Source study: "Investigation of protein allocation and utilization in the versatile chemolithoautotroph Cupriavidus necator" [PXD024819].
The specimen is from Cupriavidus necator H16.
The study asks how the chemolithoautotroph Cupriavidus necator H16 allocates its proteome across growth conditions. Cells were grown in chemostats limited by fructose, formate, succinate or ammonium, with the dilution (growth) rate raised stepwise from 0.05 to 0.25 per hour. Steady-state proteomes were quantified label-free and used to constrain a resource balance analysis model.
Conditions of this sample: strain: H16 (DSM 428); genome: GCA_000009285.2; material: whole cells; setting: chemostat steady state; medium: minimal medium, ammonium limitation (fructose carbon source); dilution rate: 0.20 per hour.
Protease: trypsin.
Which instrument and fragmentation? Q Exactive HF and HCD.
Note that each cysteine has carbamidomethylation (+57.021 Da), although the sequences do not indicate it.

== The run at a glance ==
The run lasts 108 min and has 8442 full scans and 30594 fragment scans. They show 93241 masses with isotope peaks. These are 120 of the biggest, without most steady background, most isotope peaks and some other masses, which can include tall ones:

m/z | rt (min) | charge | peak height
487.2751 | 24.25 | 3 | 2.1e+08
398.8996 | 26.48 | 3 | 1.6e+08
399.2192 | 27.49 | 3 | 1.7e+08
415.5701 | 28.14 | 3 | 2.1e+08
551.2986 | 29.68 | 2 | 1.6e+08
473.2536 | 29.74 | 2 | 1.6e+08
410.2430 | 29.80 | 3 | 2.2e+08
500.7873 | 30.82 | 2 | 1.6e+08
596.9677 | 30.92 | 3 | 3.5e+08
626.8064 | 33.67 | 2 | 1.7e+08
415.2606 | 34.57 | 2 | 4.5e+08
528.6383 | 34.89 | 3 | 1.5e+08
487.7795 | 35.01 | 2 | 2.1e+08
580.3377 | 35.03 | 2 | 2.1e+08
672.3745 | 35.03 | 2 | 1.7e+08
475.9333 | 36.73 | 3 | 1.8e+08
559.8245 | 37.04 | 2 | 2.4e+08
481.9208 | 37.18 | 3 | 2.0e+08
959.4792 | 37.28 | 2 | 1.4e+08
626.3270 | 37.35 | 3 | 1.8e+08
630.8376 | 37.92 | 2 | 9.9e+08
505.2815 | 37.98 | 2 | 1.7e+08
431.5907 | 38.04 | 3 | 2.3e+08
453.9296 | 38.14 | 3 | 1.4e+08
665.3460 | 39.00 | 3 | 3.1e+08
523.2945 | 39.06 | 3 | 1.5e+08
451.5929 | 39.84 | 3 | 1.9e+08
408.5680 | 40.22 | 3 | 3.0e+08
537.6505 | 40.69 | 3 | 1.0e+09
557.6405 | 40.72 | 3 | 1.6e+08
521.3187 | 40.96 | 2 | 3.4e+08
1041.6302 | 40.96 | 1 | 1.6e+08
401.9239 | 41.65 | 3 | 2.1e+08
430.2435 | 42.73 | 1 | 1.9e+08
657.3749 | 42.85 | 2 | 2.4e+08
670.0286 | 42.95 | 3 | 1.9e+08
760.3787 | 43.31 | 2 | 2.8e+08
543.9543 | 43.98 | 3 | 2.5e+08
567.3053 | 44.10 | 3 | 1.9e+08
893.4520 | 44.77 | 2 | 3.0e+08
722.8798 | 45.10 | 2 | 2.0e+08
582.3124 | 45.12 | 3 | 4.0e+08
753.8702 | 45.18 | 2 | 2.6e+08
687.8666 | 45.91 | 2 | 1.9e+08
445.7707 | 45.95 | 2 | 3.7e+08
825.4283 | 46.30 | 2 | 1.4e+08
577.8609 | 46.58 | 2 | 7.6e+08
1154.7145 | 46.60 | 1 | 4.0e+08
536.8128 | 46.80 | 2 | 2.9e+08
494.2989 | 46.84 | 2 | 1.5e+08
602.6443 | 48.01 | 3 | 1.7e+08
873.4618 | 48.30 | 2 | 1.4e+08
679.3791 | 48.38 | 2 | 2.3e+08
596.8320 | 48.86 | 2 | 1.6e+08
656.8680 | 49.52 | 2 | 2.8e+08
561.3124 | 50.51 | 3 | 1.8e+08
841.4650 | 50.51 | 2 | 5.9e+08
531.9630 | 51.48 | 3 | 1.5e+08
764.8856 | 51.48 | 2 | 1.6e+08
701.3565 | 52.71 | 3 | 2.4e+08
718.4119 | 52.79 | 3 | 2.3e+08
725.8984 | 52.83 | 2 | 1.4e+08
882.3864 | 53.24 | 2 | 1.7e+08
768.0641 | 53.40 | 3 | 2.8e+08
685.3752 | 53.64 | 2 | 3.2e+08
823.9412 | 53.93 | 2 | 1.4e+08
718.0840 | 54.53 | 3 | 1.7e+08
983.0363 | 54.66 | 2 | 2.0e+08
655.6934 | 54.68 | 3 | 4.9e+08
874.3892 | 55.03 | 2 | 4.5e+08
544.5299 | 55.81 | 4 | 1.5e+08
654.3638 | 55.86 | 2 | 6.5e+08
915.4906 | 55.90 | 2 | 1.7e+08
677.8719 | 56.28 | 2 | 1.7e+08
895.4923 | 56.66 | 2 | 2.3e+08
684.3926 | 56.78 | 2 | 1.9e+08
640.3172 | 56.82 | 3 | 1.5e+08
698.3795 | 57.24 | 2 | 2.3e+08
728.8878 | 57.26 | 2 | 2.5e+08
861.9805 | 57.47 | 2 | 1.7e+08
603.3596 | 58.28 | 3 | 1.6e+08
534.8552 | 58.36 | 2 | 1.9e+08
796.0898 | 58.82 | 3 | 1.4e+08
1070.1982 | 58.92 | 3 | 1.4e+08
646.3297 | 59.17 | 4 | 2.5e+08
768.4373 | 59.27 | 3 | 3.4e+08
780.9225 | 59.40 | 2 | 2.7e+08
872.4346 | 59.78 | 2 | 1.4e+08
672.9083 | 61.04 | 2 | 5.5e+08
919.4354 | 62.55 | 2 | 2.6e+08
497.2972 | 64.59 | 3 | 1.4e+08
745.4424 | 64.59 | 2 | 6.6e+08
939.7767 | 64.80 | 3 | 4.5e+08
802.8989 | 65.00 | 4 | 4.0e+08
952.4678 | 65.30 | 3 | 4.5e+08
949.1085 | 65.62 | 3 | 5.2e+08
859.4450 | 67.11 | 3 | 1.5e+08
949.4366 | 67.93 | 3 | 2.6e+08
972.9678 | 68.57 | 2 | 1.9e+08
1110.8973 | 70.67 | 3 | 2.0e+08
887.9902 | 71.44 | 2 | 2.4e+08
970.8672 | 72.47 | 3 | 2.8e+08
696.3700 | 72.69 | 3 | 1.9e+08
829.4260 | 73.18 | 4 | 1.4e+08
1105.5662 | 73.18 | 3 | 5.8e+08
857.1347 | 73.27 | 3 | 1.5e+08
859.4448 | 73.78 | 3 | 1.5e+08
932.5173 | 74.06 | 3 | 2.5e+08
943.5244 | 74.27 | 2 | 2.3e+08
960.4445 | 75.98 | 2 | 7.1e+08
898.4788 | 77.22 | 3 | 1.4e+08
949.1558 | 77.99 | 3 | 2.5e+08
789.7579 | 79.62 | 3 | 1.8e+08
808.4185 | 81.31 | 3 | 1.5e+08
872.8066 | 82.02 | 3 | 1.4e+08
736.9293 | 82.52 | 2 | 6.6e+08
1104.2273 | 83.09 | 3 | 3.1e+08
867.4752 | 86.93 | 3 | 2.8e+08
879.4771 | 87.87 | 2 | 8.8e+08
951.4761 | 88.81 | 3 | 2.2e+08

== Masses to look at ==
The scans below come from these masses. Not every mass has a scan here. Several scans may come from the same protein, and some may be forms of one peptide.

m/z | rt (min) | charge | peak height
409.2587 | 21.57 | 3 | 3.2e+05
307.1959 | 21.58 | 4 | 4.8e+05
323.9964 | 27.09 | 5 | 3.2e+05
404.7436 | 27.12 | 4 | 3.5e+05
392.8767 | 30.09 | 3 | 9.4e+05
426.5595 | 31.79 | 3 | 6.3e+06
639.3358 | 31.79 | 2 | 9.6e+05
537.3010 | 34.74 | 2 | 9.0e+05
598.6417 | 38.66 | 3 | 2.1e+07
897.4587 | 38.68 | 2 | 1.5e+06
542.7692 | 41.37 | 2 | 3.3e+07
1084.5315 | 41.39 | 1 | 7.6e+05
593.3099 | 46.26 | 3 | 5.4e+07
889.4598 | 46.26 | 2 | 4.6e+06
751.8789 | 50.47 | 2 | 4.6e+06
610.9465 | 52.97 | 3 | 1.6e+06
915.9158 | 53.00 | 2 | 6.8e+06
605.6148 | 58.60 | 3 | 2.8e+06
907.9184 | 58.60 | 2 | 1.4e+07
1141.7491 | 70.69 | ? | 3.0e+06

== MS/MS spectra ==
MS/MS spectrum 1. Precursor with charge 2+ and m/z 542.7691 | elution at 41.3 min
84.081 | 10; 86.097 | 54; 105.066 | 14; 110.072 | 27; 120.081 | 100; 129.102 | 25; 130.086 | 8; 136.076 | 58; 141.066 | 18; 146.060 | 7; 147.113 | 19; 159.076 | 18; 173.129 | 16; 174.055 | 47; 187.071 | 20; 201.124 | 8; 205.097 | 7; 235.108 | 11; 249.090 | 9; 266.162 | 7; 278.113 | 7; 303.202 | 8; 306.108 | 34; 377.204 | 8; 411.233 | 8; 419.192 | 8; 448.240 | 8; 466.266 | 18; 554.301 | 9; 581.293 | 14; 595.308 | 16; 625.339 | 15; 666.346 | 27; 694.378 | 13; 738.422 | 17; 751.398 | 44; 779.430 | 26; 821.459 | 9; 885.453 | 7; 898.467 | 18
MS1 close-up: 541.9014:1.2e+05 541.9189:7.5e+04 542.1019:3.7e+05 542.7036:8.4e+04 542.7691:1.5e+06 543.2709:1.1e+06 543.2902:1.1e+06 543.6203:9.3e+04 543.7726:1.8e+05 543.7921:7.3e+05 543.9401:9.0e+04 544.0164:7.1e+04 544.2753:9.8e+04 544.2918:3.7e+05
Putative peptide: ADFGLDYGVK (very high)
Peak assignments:
* 147.113 = y1 +K
* 303.202 = y3 +GV
* 466.266 = y4 +Y
* 581.293 = y5 +D
* 694.378 = y6 +L
* 751.398 = y7 +G
* 898.467 = y8 +F
* 187.071 = b2 +AD
* 129.102 = y1-H2O
* 130.086 = y1-NH3
* 159.076 = a2
* 205.097 = int. FG
* 84.081 = K-NH3 immonium
* 86.097 = L/I immonium
* 120.081 = F immonium
* 136.076 = Y immonium
Probable second peptide in the scan: VTM[Oxidation]LAFM[Oxidation]IK (2+), giving b2 201.124, y4 554.301, y5 625.339, y6 738.422, y7 885.453

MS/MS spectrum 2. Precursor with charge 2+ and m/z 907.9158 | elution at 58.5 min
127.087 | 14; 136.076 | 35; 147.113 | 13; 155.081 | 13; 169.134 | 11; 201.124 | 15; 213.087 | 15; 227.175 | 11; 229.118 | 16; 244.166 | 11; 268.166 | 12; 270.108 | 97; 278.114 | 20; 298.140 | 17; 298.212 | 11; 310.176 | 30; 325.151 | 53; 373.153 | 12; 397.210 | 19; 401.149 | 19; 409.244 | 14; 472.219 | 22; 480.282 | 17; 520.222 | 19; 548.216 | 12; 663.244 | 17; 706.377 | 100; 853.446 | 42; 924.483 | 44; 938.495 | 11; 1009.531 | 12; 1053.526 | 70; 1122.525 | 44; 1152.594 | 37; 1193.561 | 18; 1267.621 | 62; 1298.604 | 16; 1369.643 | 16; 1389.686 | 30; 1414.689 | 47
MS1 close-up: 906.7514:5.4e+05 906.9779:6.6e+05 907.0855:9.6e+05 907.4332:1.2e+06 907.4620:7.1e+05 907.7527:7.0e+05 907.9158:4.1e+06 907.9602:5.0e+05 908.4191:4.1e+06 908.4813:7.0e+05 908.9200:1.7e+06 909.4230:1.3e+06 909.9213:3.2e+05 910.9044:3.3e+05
Putative peptide: GPDMFDVEAFPEAVYK (very high)
Peak assignments:
* 147.113 = y1 +K
* 310.176 = y2 +Y
* 409.244 = y3 +V
* 480.282 = y4 +A
* 706.377 = y6 +PE
* 853.446 = y7 +F
* 924.483 = y8 +A
* 1053.526 = y9 +E
* 1152.594 = y10 +V
* 1267.621 = y11 +D
* 1414.689 = y12 +F
* 155.081 = b2 +GP
* 270.108 = b3 +D
* 401.149 = b4 +M
* 548.216 = b5 +F
* 663.244 = b6 +D
* 127.087 = a2
* 373.153 = a4
* 520.222 = a5
* 201.124 = int. VE-CO
* 213.087 = int. PD
* 229.118 = int. VE
* 298.140 = int. PEA
* 397.210 = int. PEAV
* 136.076 = Y immonium

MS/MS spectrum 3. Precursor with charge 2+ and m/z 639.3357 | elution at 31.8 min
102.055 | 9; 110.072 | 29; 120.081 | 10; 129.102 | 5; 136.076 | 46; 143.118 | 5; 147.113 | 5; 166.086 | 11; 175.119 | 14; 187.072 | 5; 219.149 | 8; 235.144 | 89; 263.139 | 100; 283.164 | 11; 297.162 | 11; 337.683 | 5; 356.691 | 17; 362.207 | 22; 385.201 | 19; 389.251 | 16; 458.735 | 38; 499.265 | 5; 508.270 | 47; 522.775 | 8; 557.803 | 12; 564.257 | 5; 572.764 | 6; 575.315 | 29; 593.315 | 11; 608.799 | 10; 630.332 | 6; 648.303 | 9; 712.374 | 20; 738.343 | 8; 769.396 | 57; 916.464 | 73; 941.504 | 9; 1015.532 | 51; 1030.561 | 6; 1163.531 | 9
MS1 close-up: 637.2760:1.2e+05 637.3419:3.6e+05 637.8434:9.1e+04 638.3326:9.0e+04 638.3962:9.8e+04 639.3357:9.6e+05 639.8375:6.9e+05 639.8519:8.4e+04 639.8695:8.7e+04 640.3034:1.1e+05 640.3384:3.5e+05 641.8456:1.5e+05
Putative peptide: YVVFGHGEIRT (very high)
Peak assignments:
* 389.251 = y3 +IRT
* 575.315 = y5 +GE
* 712.374 = y6 +H
* 356.691 = y6(2+)
* 769.396 = y7 +G
* 385.201 = y7(2+)
* 916.464 = y8 +F
* 458.735 = y8(2+)
* 1015.532 = y9 +V
* 508.270 = y9(2+)
* 557.803 = y10(2+) +V
* 263.139 = b2 +YV
* 362.207 = b3 +V
* 102.055 = y1-H2O
* 499.265 = y9-H2O(2+)
* 235.144 = a2
* 630.332 = p-H2O(2+)
* 187.072 = int. GE
* 110.072 = H immonium
* 120.081 = F immonium
* 136.076 = Y immonium

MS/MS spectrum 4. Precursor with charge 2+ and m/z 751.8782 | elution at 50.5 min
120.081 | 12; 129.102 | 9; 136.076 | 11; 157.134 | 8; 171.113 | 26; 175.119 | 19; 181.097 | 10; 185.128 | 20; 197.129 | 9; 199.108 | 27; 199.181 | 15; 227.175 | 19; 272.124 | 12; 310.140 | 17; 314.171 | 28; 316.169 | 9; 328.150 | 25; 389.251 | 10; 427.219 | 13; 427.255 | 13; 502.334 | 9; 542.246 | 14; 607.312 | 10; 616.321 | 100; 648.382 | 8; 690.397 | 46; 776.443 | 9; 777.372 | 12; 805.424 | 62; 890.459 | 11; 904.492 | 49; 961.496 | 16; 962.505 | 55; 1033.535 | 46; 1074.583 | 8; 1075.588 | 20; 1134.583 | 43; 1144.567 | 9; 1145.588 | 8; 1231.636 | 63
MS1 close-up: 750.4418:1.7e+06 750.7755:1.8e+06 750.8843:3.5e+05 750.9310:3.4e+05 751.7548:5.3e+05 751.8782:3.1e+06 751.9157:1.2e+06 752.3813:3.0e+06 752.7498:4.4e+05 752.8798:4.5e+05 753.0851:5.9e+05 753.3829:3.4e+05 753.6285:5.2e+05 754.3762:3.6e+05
Putative peptide: GDVPTEVDGMLTLR (very high)
Peak assignments:
* 175.119 = y1 +R
* 389.251 = y3 +TL
* 502.334 = y4 +L
* 690.397 = y6 +GM
* 805.424 = y7 +D
* 904.492 = y8 +V
* 1033.535 = y9 +E
* 1134.583 = y10 +T
* 1231.636 = y11 +P
* 616.321 = y11(2+)
* 272.124 = b3 +GDV
* 607.312 = y11-H2O(2+)
* 171.113 = int. PT-CO
* 181.097 = int. PT-H2O
* 197.129 = int. VP
* 199.108 = int. PT
* 310.140 = int. PTE-H2O
* 328.150 = int. PTE
* 427.219 = int. VPTE
* 542.246 = int. PTEVD
Probable second peptide in the scan: ILMALALTQTNDAK (2+), giving b2 227.175, y7 777.372, y8 890.459, y9 961.496, y10 1074.583

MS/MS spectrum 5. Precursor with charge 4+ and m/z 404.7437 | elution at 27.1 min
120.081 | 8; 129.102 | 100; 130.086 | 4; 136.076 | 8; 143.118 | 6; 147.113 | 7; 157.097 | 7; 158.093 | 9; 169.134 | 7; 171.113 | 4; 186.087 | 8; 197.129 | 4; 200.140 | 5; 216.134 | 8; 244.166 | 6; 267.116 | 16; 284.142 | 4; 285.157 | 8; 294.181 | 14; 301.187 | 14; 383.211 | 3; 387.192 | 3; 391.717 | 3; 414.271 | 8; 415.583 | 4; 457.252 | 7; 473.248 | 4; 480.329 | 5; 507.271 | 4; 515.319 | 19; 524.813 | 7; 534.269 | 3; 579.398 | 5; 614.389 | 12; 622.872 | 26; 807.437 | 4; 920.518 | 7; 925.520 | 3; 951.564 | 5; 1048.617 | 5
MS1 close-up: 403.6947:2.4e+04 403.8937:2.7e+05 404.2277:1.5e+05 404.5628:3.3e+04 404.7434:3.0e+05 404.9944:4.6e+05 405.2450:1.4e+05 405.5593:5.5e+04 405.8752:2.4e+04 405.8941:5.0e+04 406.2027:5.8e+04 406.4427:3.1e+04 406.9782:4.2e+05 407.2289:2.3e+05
Putative peptide: GVSKPVKLEIRDFK (very high)
Peak assignments:
* 147.113 = y1 +K
* 294.181 = y2 +F
* 807.437 = y6
* 920.518 = y7 +L
* 1048.617 = y8 +K
* 524.813 = y8(2+)
* 622.872 = y10(2+) +PV
* 415.583 = y10(3+)
* 157.097 = b2 +GV
* 130.086 = y1-NH3
* 129.102 = a2
* 216.134 = a3
* 169.134 = int. PV-CO
* 197.129 = int. PV
* 120.081 = F immonium

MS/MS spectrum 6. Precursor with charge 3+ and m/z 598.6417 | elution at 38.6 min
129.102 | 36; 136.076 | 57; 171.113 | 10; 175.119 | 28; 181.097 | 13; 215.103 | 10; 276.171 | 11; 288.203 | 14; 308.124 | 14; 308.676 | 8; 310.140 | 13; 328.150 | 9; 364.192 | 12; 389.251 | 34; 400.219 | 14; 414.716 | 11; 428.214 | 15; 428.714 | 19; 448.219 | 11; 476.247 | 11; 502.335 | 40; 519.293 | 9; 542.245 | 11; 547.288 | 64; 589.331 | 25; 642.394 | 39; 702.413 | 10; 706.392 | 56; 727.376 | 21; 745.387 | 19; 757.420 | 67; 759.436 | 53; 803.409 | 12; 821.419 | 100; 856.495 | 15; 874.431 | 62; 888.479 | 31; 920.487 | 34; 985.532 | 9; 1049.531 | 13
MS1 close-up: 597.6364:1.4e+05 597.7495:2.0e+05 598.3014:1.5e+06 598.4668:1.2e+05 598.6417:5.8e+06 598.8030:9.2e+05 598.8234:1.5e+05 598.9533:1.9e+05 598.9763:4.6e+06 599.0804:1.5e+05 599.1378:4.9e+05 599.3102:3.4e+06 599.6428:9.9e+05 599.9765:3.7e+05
Relative to scan 4, this peptide measures about 291.16 Da heavier. Shared peaks include that scan's y1, y3 and y4.
Putative peptide: FKGDVPTEVDGM[Oxidation]LTLR (very high)
Peak assignments:
* 175.119 = y1 +R
* 288.203 = y2 +L
* 389.251 = y3 +T
* 502.335 = y4 +L
* 706.392 = y6 +GM[Oxidation]
* 821.419 = y7 +D
* 920.487 = y8 +V
* 1049.531 = y9 +E
* 276.171 = b2 +FK
* 448.219 = b4 +GD
* 547.288 = b5 +V
* 745.387 = b7 +PT
* 874.431 = b8 +E
* 642.394 = y6-CH4SO
* 757.420 = y7-CH4SO
* 803.409 = y7-H2O
* 985.532 = y9-CH4SO
* 727.376 = b7-H2O
* 364.192 = b7-H2O(2+)
* 428.714 = b8-H2O(2+)
* 519.293 = a5
* 215.103 = int. DV
* 310.140 = int. PTE-H2O
* 328.150 = int. PTE
* 400.219 = int. KGDV
* 542.245 = int. PTEVD

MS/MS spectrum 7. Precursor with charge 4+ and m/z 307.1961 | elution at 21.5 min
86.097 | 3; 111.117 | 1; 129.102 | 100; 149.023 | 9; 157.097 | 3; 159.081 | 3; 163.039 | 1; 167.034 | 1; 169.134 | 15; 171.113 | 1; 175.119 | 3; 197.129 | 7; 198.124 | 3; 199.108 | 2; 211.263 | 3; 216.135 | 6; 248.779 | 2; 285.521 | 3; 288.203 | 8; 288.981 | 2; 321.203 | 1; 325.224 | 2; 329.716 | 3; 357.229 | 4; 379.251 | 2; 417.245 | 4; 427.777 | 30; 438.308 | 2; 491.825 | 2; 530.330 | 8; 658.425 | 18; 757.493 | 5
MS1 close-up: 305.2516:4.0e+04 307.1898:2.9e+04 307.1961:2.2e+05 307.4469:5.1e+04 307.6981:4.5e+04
Against scan 5, this peptide measures about 390.19 Da lighter. Shared peaks include scan 5's b2. Shifted by that mass, divided by the ion's charge: scan 5's y6 to 417.245 (y3 here), y7 to 530.330 (y4 here), y8 to 658.425 (y5 here), y8(2+) to 329.716 (y5(2+) here), y10(2+) to 427.777 (y7(2+) here).
Putative peptide: GVSKPVKLEIR (very high)
Peak assignments:
* 175.119 = y1 +R
* 288.203 = y2 +I
* 417.245 = y3 +E
* 530.330 = y4 +L
* 658.425 = y5 +K
* 329.716 = y5(2+)
* 757.493 = y6 +V
* 379.251 = y6(2+)
* 427.777 = y7(2+) +P
* 285.521 = y7(3+)
* 491.825 = y8(2+) +K
* 357.229 = y9(3+) +S
* 157.097 = b2 +GV
* 321.203 = y5-NH3(2+)
* 129.102 = a2
* 216.135 = a3
* 169.134 = int. PV-CO
* 197.129 = int. PV
* 325.224 = int. KPV
* 438.308 = int. PVKL
* 86.097 = L/I immonium

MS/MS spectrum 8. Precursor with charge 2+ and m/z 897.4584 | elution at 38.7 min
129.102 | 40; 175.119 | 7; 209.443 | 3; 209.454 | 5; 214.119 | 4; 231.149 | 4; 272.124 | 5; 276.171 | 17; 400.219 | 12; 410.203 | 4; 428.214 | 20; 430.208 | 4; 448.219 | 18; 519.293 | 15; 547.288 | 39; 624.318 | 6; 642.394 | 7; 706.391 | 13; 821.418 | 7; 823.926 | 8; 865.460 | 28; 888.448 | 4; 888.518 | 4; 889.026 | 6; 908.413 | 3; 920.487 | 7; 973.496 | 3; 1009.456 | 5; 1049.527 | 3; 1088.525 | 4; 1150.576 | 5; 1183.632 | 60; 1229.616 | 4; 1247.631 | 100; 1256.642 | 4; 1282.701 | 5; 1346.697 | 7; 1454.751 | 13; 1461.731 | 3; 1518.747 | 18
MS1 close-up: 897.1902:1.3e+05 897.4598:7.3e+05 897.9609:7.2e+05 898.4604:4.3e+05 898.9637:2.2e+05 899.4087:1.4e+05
Same neutral mass as scan 6, at another charge and at about the same time. Shared peaks include scan 6's b2, b4, b5, y1, y6, y7, y8 and y9.
Putative peptide: FKGDVPTEVDGM[Oxidation]LTLR (very high)
Peak assignments:
* 175.119 = y1 +R
* 706.391 = y6
* 821.418 = y7 +D
* 920.487 = y8 +V
* 1049.527 = y9 +E
* 1150.576 = y10 +T
* 1247.631 = y11 +P
* 624.318 = y11(2+)
* 1346.697 = y12 +V
* 1461.731 = y13 +D
* 1518.747 = y14 +G
* 823.926 = y15(2+) +K
* 276.171 = b2 +FK
* 448.219 = b4 +GD
* 547.288 = b5 +V
* 973.496 = b9
* 1088.525 = b10 +D
* 642.394 = y6-CH4SO
* 1183.632 = y11-CH4SO
* 1229.616 = y11-H2O
* 1282.701 = y12-CH4SO
* 1454.751 = y14-CH4SO
* 430.208 = b4-H2O
* 519.293 = a5
* 865.460 = p-CH4SO(2+)
* 888.448 = p-H2O(2+)
* 272.124 = int. GDV
* 400.219 = int. KGDV

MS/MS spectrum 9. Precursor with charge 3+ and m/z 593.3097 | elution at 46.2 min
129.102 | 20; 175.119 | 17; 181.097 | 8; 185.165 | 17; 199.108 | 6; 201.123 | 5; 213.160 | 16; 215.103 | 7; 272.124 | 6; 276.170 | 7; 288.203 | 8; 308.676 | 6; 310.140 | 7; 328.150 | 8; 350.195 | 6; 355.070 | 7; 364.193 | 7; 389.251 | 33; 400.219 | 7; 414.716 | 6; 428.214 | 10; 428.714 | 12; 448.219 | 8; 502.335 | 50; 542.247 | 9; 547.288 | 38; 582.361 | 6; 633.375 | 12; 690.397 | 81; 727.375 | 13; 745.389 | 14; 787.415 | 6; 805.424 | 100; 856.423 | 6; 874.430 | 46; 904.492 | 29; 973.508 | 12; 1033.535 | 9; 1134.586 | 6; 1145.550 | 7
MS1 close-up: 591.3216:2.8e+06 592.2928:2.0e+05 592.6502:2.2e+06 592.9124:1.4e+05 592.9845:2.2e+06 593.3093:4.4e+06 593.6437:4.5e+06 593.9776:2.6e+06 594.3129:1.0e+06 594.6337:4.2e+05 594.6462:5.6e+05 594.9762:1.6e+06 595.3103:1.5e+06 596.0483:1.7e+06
Against scan 8, the neutral mass is about 15.99 Da lighter. Recurring here: scan 8's b2, b4, b5, b9 and y1. Shifted by that mass: that scan's y6 to 690.397, y7 to 805.424, y8 to 904.492, y9 to 1033.535, y10 to 1134.586.
Putative peptide: FKGDVPTEVDGMLTLR (very high)
Peak assignments:
* 175.119 = y1 +R
* 288.203 = y2 +L
* 389.251 = y3 +T
* 502.335 = y4 +L
* 633.375 = y5 +M
* 690.397 = y6 +G
* 805.424 = y7 +D
* 904.492 = y8 +V
* 1033.535 = y9 +E
* 1134.586 = y10 +T
* 276.170 = b2 +FK
* 448.219 = b4 +GD
* 547.288 = b5 +V
* 745.389 = b7 +PT
* 874.430 = b8 +E
* 973.508 = b9 +V
* 1145.550 = b11 +DG
* 308.676 = y5-NH3(2+)
* 787.415 = y7-H2O
* 727.375 = b7-H2O
* 364.193 = b7-H2O(2+)
* 856.423 = b8-H2O
* 428.714 = b8-H2O(2+)
* 181.097 = int. PT-H2O
* 199.108 = int. PT
* 215.103 = int. DV
* 272.124 = int. GDV
* 310.140 = int. PTE-H2O
* 328.150 = int. PTE
* 400.219 = int. KGDV
* 542.247 = int. PTEVD

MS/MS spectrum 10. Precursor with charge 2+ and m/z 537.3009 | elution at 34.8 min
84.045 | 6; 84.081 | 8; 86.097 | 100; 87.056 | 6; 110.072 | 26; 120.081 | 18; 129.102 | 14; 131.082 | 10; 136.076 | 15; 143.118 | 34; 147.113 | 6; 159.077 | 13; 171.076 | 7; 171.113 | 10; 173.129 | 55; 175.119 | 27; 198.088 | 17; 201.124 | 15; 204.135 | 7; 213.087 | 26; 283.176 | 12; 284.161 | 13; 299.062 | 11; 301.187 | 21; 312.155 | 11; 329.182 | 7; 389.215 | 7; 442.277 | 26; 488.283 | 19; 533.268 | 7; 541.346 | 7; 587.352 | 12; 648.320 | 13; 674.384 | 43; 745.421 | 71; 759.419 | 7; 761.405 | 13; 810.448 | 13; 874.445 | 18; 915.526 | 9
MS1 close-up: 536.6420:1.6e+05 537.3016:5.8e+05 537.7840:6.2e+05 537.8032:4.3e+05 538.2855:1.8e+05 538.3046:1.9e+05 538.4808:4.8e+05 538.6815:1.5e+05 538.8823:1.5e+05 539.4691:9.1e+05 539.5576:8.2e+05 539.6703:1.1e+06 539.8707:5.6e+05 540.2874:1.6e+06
Putative peptide: GTGIASVVVDR (very high)
Peak assignments:
* 175.119 = y1 +R
* 389.215 = y3 +VD
* 488.283 = y4 +V
* 587.352 = y5 +V
* 674.384 = y6 +S
* 745.421 = y7 +A
* 915.526 = y9 +GI
* 159.077 = b2 +GT
* 329.182 = b4 +GI
* 198.088 = b3-H2O
* 131.082 = a2
* 301.187 = a4
* 143.118 = int. GI-CO
* 171.113 = int. GI
* 86.097 = L/I immonium

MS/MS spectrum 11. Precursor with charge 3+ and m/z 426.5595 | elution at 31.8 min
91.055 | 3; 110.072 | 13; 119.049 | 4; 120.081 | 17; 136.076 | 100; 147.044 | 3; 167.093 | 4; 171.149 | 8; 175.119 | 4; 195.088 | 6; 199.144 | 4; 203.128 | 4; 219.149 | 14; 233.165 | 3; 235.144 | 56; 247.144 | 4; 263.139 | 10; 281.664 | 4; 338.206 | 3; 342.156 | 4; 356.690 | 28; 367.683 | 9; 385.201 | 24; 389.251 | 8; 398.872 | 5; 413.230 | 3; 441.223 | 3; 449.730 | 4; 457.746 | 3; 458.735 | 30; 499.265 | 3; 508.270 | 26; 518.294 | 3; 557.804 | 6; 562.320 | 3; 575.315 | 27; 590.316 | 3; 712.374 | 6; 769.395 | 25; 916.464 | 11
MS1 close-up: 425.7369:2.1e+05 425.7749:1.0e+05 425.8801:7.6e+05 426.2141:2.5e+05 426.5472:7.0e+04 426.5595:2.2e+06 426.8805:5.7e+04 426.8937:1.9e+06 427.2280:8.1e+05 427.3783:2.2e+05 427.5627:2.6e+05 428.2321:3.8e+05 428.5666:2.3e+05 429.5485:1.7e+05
The same neutral mass as scan 3, in a different charge state and at about the same time. Recurring here: scan 3's y6, y6(2+), y7, y7(2+), y8, y8(2+), y9(2+) and y10(2+).
Putative peptide: YVVFGHGEIRT (very high)
Peak assignments:
* 389.251 = y3 +IRT
* 518.294 = y4 +E
* 575.315 = y5 +G
* 712.374 = y6 +H
* 356.690 = y6(2+)
* 769.395 = y7 +G
* 385.201 = y7(2+)
* 916.464 = y8 +F
* 458.735 = y8(2+)
* 508.270 = y9(2+) +V
* 557.804 = y10(2+) +V
* 263.139 = b2 +YV
* 449.730 = y8-H2O(2+)
* 499.265 = y9-H2O(2+)
* 235.144 = a2
* 167.093 = int. GH-CO
* 171.149 = int. VV-CO
* 195.088 = int. GH
* 199.144 = int. VV
* 219.149 = int. VF-CO
* 247.144 = int. VF
* 342.156 = int. FGH
* 441.223 = int. VFGH
* 110.072 = H immonium
* 120.081 = F immonium
* 136.076 = Y immonium

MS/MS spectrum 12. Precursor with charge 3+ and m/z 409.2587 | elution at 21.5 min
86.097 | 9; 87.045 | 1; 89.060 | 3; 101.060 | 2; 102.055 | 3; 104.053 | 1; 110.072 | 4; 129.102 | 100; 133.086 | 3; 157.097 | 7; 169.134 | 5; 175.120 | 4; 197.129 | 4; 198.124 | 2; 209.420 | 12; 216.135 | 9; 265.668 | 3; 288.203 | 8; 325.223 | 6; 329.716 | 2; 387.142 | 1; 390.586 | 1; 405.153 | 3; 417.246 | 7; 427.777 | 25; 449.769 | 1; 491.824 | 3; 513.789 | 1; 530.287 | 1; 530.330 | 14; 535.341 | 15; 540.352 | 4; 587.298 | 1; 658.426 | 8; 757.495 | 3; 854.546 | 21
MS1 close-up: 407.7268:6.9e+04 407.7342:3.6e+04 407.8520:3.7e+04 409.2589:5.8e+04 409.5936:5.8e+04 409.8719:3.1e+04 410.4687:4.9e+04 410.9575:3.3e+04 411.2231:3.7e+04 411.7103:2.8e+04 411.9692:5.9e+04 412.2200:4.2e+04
Same neutral mass as scan 7, at another charge and at about the same time. Recurring here: scan 7's y2, y3, y4, y5, y5(2+), y6, y7(2+) and y8(2+).
Putative peptide: GVSKPVKLEIR (very high)
Peak assignments:
* 175.120 = y1 +R
* 288.203 = y2 +I
* 417.246 = y3 +E
* 530.330 = y4 +L
* 265.668 = y4(2+)
* 658.426 = y5 +K
* 329.716 = y5(2+)
* 757.495 = y6 +V
* 854.546 = y7 +P
* 427.777 = y7(2+)
* 491.824 = y8(2+) +K
* 535.341 = y9(2+) +S
* 157.097 = b2 +GV
* 129.102 = a2
* 216.135 = a3
* 169.134 = int. PV-CO
* 197.129 = int. PV
* 325.223 = int. KPV
* 86.097 = L/I immonium
* 102.055 = E immonium

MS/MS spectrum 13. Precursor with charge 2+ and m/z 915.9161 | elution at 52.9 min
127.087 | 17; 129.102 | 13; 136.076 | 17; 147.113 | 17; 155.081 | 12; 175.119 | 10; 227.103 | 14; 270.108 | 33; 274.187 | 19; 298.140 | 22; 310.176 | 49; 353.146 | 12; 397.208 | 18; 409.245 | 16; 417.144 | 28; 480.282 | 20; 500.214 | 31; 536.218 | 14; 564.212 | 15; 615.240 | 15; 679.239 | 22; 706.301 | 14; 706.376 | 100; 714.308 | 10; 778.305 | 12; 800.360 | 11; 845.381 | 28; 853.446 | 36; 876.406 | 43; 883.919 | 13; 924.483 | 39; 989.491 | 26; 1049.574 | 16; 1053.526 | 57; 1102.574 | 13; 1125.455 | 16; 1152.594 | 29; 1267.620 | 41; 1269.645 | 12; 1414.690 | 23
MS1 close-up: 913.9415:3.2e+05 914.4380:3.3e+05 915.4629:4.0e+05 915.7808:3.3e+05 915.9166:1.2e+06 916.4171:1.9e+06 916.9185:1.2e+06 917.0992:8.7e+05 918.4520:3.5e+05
Compared with scan 2, this peptide measures about 16.00 Da heavier. Shared peaks include scan 2's y4, y6, y7, y8, y9, y10, y11 and y12. Shifted by that mass: scan 2's b4 to 417.144, b5 to 564.212, b6 to 679.239.
Putative peptide: GPDM[Oxidation]FDVEAFPEAVYK (very high)
Peak assignments:
* 147.113 = y1 +K
* 310.176 = y2 +Y
* 409.245 = y3 +V
* 480.282 = y4 +A
* 706.376 = y6 +PE
* 853.446 = y7 +F
* 924.483 = y8 +A
* 1053.526 = y9 +E
* 1152.594 = y10 +V
* 1267.620 = y11 +D
* 1414.690 = y12 +F
* 155.081 = b2 +GP
* 270.108 = b3 +D
* 417.144 = b4 +M[Oxidation]
* 564.212 = b5 +F
* 679.239 = b6 +D
* 778.305 = b7 +V
* 1125.455 = b10 +EAF
* 129.102 = y1-H2O
* 353.146 = b4-CH4SO
* 500.214 = b5-CH4SO
* 615.240 = b6-CH4SO
* 714.308 = b7-CH4SO
* 127.087 = a2
* 536.218 = a5
* 883.919 = p-CH4SO(2+)
* 227.103 = int. PE
* 298.140 = int. PEA
* 397.208 = int. PEAV
* 136.076 = Y immonium

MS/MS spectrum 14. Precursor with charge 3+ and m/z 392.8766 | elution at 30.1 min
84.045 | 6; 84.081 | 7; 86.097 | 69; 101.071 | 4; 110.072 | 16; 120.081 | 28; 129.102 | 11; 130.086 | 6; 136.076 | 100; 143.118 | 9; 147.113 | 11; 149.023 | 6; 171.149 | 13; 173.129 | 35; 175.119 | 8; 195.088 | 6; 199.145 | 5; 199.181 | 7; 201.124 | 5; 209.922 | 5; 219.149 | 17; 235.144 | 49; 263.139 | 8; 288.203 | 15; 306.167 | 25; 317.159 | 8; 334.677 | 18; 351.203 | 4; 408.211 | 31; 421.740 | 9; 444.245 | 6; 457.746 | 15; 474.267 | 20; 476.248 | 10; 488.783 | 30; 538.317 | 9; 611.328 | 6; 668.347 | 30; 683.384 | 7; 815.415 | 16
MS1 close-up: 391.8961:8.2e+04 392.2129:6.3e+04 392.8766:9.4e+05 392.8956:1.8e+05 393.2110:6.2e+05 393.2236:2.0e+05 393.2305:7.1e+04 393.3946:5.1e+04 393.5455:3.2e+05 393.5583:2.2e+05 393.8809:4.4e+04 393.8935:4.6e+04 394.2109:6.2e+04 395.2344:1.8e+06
Relative to scan 11, the neutral mass is about 101.05 Da lighter. Recurring here: that scan's b2. Shifted by that mass, divided by the ion's charge: scan 11's y3 to 288.203 (y2 here), y5 to 474.267 (y4 here), y6 to 611.328 (y5 here), y6(2+) to 306.167 (y5(2+) here), y7 to 668.347 (y6 here).
Putative peptide: YVVFGHGEIR (very high)
Peak assignments:
* 175.119 = y1 +R
* 288.203 = y2 +I
* 474.267 = y4 +GE
* 611.328 = y5 +H
* 306.167 = y5(2+)
* 668.347 = y6 +G
* 334.677 = y6(2+)
* 815.415 = y7 +F
* 408.211 = y7(2+)
* 457.746 = y8(2+) +V
* 263.139 = b2 +YV
* 235.144 = a2
* 171.149 = int. VV-CO
* 195.088 = int. GH
* 199.145 = int. VV
* 84.045 = E-H2O immonium
* 86.097 = L/I immonium
* 110.072 = H immonium
* 120.081 = F immonium
* 136.076 = Y immonium

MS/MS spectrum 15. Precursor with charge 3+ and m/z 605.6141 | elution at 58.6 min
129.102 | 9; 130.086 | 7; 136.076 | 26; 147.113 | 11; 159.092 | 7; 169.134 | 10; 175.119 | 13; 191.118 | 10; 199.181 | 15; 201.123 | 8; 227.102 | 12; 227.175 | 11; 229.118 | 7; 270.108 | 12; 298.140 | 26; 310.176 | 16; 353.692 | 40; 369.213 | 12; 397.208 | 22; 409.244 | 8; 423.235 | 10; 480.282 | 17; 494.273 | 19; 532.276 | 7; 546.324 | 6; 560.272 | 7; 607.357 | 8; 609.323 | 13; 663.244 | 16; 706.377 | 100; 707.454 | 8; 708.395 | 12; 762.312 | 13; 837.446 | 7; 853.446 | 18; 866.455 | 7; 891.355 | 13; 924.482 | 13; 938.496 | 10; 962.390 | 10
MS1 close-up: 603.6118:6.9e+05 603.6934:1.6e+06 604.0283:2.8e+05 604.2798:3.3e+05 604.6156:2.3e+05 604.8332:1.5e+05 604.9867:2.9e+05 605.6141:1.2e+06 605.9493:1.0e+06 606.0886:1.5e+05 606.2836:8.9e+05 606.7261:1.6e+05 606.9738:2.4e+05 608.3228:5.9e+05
Same neutral mass as scan 2, in a different charge state and at about the same time. The peaks in common include that scan's b6, y1, y2, y3, y4, y6, y7 and y8.
Putative peptide: GPDMFDVEAFPEAVYK (very high)
Peak assignments:
* 147.113 = y1 +K
* 310.176 = y2 +Y
* 409.244 = y3 +V
* 480.282 = y4 +A
* 609.323 = y5 +E
* 706.377 = y6 +P
* 353.692 = y6(2+)
* 853.446 = y7 +F
* 924.482 = y8 +A
* 270.108 = b3 +GPD
* 663.244 = b6 +MFD
* 762.312 = b7 +V
* 891.355 = b8 +E
* 962.390 = b9 +A
* 129.102 = y1-H2O
* 130.086 = y1-NH3
* 201.123 = int. VE-CO
* 227.102 = int. PE
* 229.118 = int. VE
* 298.140 = int. PEA
* 397.208 = int. PEAV
* 560.272 = int. PEAVY
* 136.076 = Y immonium

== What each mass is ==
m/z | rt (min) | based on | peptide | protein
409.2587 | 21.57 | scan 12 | GVSKPVKLEIR | Polyisoprenoid-binding protein (Q0K725)
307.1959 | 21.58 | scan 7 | GVSKPVKLEIR | Polyisoprenoid-binding protein (Q0K725)
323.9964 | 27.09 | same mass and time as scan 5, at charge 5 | GVSKPVKLEIRDFK | Polyisoprenoid-binding protein (Q0K725)
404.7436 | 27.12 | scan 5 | GVSKPVKLEIRDFK | Polyisoprenoid-binding protein (Q0K725)
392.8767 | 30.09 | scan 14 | YVVFGHGEIR | proA
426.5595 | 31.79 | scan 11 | YVVFGHGEIRT | proA
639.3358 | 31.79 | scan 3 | YVVFGHGEIRT | proA
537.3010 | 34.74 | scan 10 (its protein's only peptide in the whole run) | GTGIASVVVDR | ABC transporter ATP-binding protein (Q0KBR8) (rests on one peptide)
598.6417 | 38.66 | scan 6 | FKGDVPTEVDGM[Oxidation]LTLR | Polyisoprenoid-binding protein (Q0K725)
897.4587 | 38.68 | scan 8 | FKGDVPTEVDGM[Oxidation]LTLR | Polyisoprenoid-binding protein (Q0K725)
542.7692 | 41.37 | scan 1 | ADFGLDYGVK | Polyisoprenoid-binding protein (Q0K725)
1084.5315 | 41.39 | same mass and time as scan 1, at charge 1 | ADFGLDYGVK | Polyisoprenoid-binding protein (Q0K725)
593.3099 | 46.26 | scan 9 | FKGDVPTEVDGMLTLR | Polyisoprenoid-binding protein (Q0K725)
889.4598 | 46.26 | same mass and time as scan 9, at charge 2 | FKGDVPTEVDGMLTLR | Polyisoprenoid-binding protein (Q0K725)
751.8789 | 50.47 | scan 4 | GDVPTEVDGMLTLR | Polyisoprenoid-binding protein (Q0K725)
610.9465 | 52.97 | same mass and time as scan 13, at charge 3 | GPDM[Oxidation]FDVEAFPEAVYK | Polyisoprenoid-binding protein (Q0K725)
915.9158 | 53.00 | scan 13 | GPDM[Oxidation]FDVEAFPEAVYK | Polyisoprenoid-binding protein (Q0K725)
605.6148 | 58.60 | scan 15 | GPDMFDVEAFPEAVYK | Polyisoprenoid-binding protein (Q0K725)
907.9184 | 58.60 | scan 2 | GPDMFDVEAFPEAVYK | Polyisoprenoid-binding protein (Q0K725)
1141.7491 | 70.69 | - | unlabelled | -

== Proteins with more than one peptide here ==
- Scans 1, 2, 4, 5, 6, 7, 8, 9, 12, 13 and 15: 6 peptides of Polyisoprenoid-binding protein (H16_A3121, Q0K725). These scans cover residues 95-110, 116-145 and 168-177 of its 196 residues.
- Scans 3, 11 and 14: 2 peptides of Gamma-glutamyl phosphate reductase (proA, Q0K710). These scans cover residues 416-426 of its 426 residues.